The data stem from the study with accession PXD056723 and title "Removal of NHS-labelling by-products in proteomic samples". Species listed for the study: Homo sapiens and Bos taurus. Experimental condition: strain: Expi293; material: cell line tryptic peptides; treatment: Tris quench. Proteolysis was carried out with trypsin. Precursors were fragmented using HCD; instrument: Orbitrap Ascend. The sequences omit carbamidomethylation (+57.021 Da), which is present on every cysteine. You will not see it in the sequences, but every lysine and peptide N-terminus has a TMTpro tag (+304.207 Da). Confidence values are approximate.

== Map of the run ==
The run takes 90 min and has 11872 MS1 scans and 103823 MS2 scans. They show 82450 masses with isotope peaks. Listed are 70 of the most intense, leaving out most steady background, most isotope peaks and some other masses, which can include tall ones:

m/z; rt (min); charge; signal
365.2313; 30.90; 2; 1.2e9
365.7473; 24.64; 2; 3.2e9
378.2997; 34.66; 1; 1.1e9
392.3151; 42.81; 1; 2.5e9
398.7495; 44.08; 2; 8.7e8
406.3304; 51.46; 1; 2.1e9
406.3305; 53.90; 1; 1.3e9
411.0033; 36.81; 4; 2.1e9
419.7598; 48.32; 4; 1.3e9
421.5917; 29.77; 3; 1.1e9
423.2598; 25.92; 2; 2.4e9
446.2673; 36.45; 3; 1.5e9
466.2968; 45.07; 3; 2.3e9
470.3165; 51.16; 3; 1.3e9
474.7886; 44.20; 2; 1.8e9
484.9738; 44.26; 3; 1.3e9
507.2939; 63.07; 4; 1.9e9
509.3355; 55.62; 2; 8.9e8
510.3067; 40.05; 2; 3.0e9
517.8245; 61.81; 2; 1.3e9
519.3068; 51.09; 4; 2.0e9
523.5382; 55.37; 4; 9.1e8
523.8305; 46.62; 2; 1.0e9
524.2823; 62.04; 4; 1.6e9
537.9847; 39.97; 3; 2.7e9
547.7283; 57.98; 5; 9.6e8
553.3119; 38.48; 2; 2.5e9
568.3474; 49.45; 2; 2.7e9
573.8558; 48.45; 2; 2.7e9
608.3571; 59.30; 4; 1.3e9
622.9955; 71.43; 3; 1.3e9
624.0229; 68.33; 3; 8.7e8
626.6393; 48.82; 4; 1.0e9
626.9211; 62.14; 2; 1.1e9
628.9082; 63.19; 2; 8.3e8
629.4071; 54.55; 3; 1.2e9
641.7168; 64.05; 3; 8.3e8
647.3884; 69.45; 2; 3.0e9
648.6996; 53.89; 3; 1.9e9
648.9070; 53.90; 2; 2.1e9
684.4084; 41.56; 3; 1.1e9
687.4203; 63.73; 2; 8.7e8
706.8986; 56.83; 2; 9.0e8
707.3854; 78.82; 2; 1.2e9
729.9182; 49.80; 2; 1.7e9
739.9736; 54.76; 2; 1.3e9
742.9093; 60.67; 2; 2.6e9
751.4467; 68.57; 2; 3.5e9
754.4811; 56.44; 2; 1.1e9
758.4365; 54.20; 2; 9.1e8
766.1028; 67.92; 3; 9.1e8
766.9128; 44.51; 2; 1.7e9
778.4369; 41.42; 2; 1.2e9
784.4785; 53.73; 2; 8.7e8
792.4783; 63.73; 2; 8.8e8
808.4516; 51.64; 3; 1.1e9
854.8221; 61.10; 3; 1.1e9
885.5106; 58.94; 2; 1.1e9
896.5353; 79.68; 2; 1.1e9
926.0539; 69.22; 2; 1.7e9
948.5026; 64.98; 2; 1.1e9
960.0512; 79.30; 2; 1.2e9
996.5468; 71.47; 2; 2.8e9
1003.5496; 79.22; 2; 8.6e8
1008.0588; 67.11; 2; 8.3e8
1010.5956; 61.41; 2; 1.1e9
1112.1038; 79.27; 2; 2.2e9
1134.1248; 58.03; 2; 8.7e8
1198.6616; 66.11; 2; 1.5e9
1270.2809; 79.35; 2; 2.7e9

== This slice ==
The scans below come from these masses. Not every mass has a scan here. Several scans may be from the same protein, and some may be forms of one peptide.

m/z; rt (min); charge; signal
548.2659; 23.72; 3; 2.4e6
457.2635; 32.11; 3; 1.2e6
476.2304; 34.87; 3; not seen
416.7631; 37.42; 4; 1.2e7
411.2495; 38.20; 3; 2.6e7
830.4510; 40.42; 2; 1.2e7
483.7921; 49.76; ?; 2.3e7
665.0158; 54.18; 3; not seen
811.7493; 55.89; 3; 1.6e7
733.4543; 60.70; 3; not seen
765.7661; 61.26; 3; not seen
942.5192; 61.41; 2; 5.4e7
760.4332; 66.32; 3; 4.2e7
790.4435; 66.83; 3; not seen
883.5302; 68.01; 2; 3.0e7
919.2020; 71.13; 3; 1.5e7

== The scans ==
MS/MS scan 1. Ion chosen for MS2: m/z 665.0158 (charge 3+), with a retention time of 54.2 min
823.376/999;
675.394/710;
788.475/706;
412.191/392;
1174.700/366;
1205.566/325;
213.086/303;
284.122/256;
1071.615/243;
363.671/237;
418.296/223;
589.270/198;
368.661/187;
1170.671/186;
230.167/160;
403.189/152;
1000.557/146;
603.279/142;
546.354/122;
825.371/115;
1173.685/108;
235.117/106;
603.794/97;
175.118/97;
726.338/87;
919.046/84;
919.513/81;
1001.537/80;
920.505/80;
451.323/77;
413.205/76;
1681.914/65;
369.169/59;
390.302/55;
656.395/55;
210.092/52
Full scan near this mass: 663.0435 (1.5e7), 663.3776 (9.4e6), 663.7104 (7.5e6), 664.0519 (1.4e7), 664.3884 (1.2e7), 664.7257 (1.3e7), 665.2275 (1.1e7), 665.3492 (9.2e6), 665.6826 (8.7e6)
Best hit: LQELPDAVPHGEMPR
Conf.: 0.99
Assignments: 175.118 is y1, 589.270 is y5, 726.338 is y6, 363.671 is y6²⁺, 823.376 is y7, 412.191 is y7²⁺, 1205.566 is y11, 603.279 is y11²⁺, 418.296 is b1, 546.354 is b2, 675.394 is b3, 788.475 is b4, 1000.557 is b6, 1071.615 is b7, 1170.671 is b8, 403.189 is y7-H2O²⁺, 390.302 is a1, 213.086 is internal PD, 235.117 is internal PH, 284.122 is internal PDA

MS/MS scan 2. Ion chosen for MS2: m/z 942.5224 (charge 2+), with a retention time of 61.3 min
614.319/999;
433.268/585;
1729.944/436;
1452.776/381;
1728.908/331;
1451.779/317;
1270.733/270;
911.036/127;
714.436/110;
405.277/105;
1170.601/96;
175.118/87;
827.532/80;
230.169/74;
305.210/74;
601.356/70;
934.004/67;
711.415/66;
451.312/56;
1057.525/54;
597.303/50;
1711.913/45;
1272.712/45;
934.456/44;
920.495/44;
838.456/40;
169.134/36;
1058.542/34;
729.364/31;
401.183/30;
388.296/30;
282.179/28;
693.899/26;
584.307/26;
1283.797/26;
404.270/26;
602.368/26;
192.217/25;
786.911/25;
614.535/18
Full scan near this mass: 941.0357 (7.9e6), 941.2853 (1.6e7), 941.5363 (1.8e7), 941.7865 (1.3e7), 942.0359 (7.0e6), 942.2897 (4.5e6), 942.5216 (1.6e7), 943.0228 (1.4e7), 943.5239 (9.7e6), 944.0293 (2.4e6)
Best hit: QPAIISQLDPVNER
Conf.: 0.99
Assignments: 175.118 is y1, 614.319 is y5, 729.364 is y6, 1057.525 is y9, 1170.601 is y10, 1451.779 is y13, 433.268 is b1, 601.356 is b3, 714.436 is b4, 827.532 is b5, 1270.733 is b9, 401.183 is y3-NH3, 597.303 is y5-NH3, 405.277 is a1, 934.004 is parent-NH3²⁺, 282.179 is internal PAI, 305.210 is cleaved tag, 1452.776 is y13 13C

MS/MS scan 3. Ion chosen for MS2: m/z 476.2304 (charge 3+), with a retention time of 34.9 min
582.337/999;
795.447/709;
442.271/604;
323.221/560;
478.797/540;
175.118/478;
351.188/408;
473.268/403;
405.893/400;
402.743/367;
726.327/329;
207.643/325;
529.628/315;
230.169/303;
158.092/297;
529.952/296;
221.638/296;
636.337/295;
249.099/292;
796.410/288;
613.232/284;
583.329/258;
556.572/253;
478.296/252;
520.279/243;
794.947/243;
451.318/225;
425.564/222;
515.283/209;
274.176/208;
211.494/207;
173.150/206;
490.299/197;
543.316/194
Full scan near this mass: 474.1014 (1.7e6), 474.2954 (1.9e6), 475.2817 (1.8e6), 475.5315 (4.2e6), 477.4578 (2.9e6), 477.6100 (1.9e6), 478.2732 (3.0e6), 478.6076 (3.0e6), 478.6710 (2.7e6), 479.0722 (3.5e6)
Best hit: HMQLYCDR
Conf.: 0.95
Assignments: 175.118 is y1, 613.232 is y4, 726.327 is y5, 442.271 is b1, 221.638 is b1²⁺, 351.188 is b3²⁺, 158.092 is y1-NH3

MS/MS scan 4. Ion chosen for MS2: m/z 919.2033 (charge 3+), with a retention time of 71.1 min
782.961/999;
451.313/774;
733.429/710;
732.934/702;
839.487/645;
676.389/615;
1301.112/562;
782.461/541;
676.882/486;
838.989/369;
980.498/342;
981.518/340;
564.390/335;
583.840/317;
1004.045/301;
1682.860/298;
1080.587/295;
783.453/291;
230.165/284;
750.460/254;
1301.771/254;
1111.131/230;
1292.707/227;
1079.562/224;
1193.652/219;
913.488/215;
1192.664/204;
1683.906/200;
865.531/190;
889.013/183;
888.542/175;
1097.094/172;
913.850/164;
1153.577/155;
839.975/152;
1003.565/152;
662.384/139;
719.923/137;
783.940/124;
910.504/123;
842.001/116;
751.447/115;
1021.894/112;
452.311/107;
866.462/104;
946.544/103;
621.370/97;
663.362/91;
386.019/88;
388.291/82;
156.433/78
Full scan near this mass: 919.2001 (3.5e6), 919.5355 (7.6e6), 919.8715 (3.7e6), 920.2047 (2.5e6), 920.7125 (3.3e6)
Best hit: KVQSDGQIVLVDDWIK
Conf.: 0.90
Assignments: 451.313 is y1, 564.390 is y2, 1192.664 is y7, 583.840 is b5²⁺, 676.389 is b7²⁺, 732.934 is b8²⁺, 782.461 is b9²⁺, 888.542 is b11²⁺, 1003.565 is b13²⁺, 733.429 is b8²⁺ 13C, 782.961 is b9²⁺ 13C

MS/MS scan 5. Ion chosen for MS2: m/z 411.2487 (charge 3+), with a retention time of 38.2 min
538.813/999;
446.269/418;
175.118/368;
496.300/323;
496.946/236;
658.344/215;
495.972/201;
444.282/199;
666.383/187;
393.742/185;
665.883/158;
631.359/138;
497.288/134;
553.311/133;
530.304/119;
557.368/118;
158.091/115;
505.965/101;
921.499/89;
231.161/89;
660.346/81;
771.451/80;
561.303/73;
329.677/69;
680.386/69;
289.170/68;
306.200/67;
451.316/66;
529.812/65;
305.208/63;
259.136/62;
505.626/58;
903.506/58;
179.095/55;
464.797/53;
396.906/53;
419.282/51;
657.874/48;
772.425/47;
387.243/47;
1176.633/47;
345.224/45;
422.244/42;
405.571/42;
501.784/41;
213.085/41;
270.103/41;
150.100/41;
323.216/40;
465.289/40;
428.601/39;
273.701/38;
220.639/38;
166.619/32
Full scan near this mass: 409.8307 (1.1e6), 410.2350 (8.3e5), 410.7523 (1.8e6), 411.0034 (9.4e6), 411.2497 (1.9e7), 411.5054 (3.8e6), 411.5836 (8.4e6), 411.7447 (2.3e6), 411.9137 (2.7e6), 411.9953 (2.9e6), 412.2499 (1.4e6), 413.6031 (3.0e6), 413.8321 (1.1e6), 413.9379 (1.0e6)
Best hit: RLPDGLTR
Conf.: 0.99
Assignments: 175.118 is y1, 446.269 is y4, 561.303 is y5, 658.344 is y6, 329.677 is y6²⁺, 231.161 is b1²⁺, 393.742 is b4²⁺, 158.091 is y1-NH3, 259.136 is y2-NH3, 557.368 is b2-NH3, 405.571 is parent-NH3³⁺

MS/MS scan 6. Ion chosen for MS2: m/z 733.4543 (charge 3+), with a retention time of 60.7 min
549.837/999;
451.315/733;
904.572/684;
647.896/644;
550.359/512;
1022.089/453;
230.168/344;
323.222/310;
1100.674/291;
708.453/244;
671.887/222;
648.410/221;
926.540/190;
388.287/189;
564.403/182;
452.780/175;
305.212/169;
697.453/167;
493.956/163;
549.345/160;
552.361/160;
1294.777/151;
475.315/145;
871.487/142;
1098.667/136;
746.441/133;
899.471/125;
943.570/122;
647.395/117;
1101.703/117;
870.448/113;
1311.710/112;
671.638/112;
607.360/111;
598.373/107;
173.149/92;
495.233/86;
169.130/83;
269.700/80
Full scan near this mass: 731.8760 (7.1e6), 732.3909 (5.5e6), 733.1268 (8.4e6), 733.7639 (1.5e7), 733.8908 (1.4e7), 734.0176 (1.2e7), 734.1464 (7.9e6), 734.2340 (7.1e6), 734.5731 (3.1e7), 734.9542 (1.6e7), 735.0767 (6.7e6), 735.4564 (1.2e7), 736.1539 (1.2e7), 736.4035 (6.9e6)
Best hit: KVFDPVPVGVTK
Conf.: 0.99
Assignments: 451.315 is y1, 552.361 is y2, 708.453 is y4, 904.572 is y6, 1098.667 is b4, 549.837 is b4²⁺, 1294.777 is b6, 647.896 is b6²⁺, 305.212 is cleaved tag

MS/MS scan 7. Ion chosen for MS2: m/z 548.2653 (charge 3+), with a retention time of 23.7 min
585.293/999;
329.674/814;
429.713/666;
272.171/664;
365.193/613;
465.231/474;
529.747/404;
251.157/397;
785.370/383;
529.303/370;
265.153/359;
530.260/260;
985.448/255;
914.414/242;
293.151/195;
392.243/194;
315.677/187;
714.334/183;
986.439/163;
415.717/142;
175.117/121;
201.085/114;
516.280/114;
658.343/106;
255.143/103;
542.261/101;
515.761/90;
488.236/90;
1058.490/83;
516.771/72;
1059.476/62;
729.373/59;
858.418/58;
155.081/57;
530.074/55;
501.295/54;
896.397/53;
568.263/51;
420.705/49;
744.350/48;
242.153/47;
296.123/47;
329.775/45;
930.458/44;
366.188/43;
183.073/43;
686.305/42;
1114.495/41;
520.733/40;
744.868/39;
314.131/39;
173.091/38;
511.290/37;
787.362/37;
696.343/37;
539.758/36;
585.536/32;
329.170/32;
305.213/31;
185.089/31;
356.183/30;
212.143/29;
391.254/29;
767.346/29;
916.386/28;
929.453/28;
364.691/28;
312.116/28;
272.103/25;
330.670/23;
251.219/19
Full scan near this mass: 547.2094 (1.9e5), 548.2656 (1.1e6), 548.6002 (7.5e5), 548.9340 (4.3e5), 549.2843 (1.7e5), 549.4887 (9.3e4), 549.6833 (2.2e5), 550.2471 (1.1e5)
Best hit: SHEAEAEPSEPR
Conf.: 0.99
Assignments: 175.117 is y1, 272.171 is y2, 488.236 is y4, 585.293 is y5, 293.151 is y5²⁺, 714.334 is y6, 785.370 is y7, 914.414 is y8, 985.448 is y9, 1114.495 is y10, 392.243 is b1, 529.303 is b2, 265.153 is b2²⁺, 658.343 is b3, 329.674 is b3²⁺, 729.373 is b4, 365.193 is b4²⁺, 858.418 is b5, 429.713 is b5²⁺, 929.453 is b6, 465.231 is b6²⁺, 1058.490 is b7, 529.747 is b7²⁺, 255.143 is y2-NH3, 568.263 is y5-NH3, 896.397 is y8-H2O, 511.290 is b2-H2O, 356.183 is b4-H2O²⁺, 420.705 is b5-H2O²⁺, 542.261 is parent-H2O³⁺, 173.091 is internal EA-CO, 183.073 is internal EA-H2O, 185.089 is internal PS, 201.085 is internal EA, 296.123 is internal EPS-H2O, 314.131 is internal EPS, 305.213 is cleaved tag

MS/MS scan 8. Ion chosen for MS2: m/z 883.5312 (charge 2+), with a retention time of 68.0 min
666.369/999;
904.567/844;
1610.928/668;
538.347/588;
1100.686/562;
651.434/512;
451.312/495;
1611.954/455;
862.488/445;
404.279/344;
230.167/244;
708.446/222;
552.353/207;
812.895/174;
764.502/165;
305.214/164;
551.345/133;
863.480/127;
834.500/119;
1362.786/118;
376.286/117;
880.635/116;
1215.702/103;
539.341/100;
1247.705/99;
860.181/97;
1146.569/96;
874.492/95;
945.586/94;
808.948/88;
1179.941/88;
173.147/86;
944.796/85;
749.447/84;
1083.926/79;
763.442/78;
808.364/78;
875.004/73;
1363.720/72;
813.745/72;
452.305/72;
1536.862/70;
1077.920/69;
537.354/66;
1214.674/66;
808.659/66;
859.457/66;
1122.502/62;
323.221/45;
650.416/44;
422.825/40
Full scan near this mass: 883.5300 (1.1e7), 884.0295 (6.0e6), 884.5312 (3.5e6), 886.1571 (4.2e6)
Against scan 6, this peptide measures about 432.29 Da lighter. The peaks in common include that scan's y1, y2, y4 and y6. Shifted by that mass: scan 6's b4 to 666.369 (b3 here), b6 to 862.488 (b5 here).
Best hit: VFDPVPVGVTK
Conf.: 0.99
Assignments: 451.312 is y1, 552.353 is y2, 651.434 is y3, 708.446 is y4, 904.567 is y6, 1100.686 is y8, 1215.702 is y9, 1362.786 is y10, 404.279 is b1, 551.345 is b2, 666.369 is b3, 862.488 is b5, 1214.674 is b9, 376.286 is a1, 875.004 is parent-NH3²⁺

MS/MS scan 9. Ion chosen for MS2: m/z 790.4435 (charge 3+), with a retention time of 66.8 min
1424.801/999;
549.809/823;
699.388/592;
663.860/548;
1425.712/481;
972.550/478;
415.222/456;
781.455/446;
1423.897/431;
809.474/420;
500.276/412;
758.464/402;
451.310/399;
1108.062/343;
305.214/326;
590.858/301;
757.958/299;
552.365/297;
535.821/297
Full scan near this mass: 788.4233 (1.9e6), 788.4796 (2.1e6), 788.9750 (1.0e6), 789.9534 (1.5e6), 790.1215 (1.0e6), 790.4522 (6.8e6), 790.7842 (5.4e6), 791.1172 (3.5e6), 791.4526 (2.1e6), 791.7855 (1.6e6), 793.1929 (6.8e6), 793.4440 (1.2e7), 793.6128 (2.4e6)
Best hit: Q(-nh3)LYHLGVVEAYSGLTK
Conf.: 0.35
Other contenders: another sequence or form, probability 0.65
Assignments: 451.310 is y1, 552.365 is y2, 972.550 is y6, 415.222 is b4²⁺, 500.276 is b6²⁺, 549.809 is b7²⁺, 663.860 is b9²⁺, 699.388 is b10²⁺

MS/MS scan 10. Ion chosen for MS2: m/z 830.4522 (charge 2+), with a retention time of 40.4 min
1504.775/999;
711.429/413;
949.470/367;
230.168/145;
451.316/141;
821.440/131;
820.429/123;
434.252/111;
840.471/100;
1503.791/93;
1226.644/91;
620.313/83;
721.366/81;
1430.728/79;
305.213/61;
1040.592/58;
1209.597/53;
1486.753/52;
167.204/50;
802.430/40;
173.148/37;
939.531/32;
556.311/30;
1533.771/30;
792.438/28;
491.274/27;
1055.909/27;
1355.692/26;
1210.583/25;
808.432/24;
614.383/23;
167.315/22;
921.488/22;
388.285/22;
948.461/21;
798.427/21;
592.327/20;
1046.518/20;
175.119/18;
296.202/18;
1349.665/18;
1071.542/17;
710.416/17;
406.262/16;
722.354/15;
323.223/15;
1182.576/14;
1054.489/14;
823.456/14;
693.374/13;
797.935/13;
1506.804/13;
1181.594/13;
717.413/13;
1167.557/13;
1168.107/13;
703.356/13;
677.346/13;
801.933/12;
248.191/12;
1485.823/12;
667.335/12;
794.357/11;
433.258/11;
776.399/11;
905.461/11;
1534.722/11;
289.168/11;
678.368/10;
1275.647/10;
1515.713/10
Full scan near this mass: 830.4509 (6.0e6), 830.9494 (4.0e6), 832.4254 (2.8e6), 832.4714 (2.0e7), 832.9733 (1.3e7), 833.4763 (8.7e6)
Best hit: EGETVEPYK
Conf.: 0.99
Assignments: 451.316 is y1, 614.383 is y2, 711.429 is y3, 840.471 is y4, 939.531 is y5, 1040.592 is y6, 1226.644 is y8, 434.252 is b1, 491.274 is b2, 620.313 is b3, 721.366 is b4, 820.429 is b5, 949.470 is b6, 1046.518 is b7, 1209.597 is b8, 823.456 is y4-NH3, 703.356 is b4-H2O, 802.430 is b5-H2O, 406.262 is a1, 592.327 is a3, 792.438 is a5, 1181.594 is a8, 821.440 is parent-H2O²⁺, 305.213 is cleaved tag

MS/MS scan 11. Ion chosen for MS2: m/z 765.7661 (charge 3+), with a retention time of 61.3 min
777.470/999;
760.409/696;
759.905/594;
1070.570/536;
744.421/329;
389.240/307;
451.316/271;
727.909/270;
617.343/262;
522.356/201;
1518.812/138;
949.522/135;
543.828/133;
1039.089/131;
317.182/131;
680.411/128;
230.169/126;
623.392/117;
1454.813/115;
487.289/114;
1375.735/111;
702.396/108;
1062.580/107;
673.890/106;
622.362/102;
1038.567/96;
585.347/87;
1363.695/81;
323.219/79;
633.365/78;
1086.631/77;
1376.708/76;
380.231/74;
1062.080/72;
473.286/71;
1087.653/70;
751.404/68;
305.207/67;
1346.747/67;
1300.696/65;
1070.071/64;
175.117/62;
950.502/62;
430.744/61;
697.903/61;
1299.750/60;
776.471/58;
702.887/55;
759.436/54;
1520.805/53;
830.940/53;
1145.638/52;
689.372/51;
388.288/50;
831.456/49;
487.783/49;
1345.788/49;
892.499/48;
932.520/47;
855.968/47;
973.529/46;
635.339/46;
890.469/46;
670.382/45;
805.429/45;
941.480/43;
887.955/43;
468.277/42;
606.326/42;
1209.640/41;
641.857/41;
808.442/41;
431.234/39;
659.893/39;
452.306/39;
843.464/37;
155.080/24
Best hit: RGDINLLM(ox)LGDPGTAK
Conf.: 0.99
Assignments: 451.316 is y1, 522.356 is y2, 623.392 is y3, 680.411 is y4, 777.470 is y5, 389.240 is y5²⁺, 892.499 is y6, 949.522 is y7, 1209.640 is y9, 633.365 is b3, 317.182 is b3²⁺, 430.744 is b5²⁺, 487.289 is b6²⁺, 1086.631 is b7, 543.828 is b7²⁺, 617.343 is b8²⁺, 1346.747 is b9, 673.890 is b9²⁺, 702.396 is b10²⁺, 1518.812 is b11, 759.905 is b11²⁺, 808.442 is b12²⁺, 380.231 is y5-H2O²⁺, 1145.638 is y9-CH4SO, 843.464 is b5-NH3, 1454.813 is b11-CH4SO, 751.404 is b11-NH3²⁺, 155.080 is internal PG, 760.409 is b11²⁺ 13C

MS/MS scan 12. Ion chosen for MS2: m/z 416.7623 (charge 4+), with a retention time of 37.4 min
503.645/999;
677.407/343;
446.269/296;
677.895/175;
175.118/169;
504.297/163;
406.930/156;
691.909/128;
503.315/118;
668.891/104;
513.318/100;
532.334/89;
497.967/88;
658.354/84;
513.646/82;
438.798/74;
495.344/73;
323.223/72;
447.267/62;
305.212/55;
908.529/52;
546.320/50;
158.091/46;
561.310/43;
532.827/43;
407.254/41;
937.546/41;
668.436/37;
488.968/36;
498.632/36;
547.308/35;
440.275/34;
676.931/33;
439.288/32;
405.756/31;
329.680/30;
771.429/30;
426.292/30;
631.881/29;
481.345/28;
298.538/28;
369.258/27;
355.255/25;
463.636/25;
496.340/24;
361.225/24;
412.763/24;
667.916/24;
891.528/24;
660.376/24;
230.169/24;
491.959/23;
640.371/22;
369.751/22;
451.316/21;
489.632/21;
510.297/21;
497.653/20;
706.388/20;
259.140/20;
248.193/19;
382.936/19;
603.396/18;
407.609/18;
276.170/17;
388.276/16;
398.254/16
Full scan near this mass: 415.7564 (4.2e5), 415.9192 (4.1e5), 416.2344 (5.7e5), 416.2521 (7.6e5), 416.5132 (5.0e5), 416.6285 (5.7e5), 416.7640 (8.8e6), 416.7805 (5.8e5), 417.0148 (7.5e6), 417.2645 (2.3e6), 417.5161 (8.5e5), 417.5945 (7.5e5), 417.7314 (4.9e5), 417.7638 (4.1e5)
Compared with scan 5, the neutral mass is about 432.30 Da heavier. Recurring here: scan 5's y1, y4, y5, y6 and y6²⁺.
Best hit: KRLPDGLTR
Conf.: 0.99
Assignments: 175.118 is y1, 276.170 is y2, 446.269 is y4, 561.310 is y5, 658.354 is y6, 329.680 is y6²⁺, 771.429 is y7, 369.258 is b1²⁺, 406.930 is b5³⁺, 463.636 is b7³⁺, 158.091 is y1-NH3, 259.140 is y2-NH3, 438.798 is b2-NH3²⁺, 495.344 is b3-NH3²⁺, 305.212 is cleaved tag

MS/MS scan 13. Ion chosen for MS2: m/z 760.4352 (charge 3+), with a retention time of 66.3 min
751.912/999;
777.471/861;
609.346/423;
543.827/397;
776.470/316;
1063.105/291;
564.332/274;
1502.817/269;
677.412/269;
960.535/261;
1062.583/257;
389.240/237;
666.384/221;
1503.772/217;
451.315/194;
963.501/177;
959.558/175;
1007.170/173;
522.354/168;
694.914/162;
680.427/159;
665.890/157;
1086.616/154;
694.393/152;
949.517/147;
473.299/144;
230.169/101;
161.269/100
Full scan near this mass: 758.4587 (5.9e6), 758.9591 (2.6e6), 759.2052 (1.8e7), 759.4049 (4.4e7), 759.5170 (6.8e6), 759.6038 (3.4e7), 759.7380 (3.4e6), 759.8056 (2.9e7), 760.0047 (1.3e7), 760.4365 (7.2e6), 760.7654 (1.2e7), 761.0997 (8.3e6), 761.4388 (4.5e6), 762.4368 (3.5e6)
Compared with scan 11, this peptide measures about 15.99 Da lighter. Recurring here: scan 11's b7²⁺, y1, y2, y5, y5²⁺ and y7. Shifted by that mass, divided by the ion's charge: that scan's b8²⁺ to 609.346, b9²⁺ to 665.890, b10²⁺ to 694.393, b11 to 1502.817, b11²⁺ to 751.912.
Best hit: RGDINLLMLGDPGTAK
Conf.: 0.99
Assignments: 451.315 is y1, 522.354 is y2, 777.471 is y5, 389.240 is y5²⁺, 949.517 is y7, 543.827 is b7²⁺, 609.346 is b8²⁺, 665.890 is b9²⁺, 694.393 is b10²⁺, 1502.817 is b11, 751.912 is b11²⁺

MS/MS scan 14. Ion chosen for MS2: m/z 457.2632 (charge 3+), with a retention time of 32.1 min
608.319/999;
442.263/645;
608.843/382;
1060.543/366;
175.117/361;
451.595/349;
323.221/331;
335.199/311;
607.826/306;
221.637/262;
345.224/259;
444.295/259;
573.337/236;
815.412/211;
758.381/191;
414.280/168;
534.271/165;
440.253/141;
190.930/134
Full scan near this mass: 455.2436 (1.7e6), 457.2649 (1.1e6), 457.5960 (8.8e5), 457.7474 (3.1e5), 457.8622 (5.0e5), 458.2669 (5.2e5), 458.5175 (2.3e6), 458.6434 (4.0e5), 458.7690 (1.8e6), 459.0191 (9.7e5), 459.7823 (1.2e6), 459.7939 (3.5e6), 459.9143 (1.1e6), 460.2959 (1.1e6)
Best hit: HLNQEVAVR
Conf.: 0.99
Assignments: 175.117 is y1, 345.224 is y3, 444.295 is y4, 573.337 is y5, 442.263 is b1, 221.637 is b1²⁺, 335.199 is b3²⁺, 414.280 is a1, 451.595 is parent-NH3³⁺

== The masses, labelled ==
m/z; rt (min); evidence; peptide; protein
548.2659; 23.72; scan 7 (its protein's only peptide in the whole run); SHEAEAEPSEPR; MANBAL (rests on one peptide)
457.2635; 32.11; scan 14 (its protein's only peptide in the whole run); HLNQEVAVR; COX18 (rests on one peptide)
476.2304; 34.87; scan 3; HMQLYCDR; MCM5
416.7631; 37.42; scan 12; KRLPDGLTR; MCM5
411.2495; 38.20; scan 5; RLPDGLTR; MCM5
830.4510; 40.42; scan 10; EGETVEPYK; DHX9
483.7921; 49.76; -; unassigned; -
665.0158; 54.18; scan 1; LQELPDAVPHGEMPR; MCM5
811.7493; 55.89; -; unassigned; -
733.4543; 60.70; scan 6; KVFDPVPVGVTK; DHX9
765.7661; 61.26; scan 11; RGDINLLM(ox)LGDPGTAK; MCM5
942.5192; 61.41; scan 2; QPAIISQLDPVNER; DHX9
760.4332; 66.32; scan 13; RGDINLLMLGDPGTAK; MCM5
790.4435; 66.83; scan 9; Q(-nh3)LYHLGVVEAYSGLTK (only a guess); DHX9, if the peptide is right
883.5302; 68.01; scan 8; VFDPVPVGVTK; DHX9
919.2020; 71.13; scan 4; KVQSDGQIVLVDDWIK; DHX9

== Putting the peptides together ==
- Scans 1, 3, 5, 11, 12 and 13: 5 peptides of DNA replication licensing factor MCM5 (MCM5, P33992). These scans cover residues 229-251 and 363-387 of its 734 residues.
- Scans 2, 4, 6, 8 and 10: 5 peptides of ATP-dependent RNA helicase A (DHX9, Q08211). These scans cover residues 267-275, 697-708, 1074-1089 and 1117-1130 of its 1270 residues. Scan 9 may belong here too.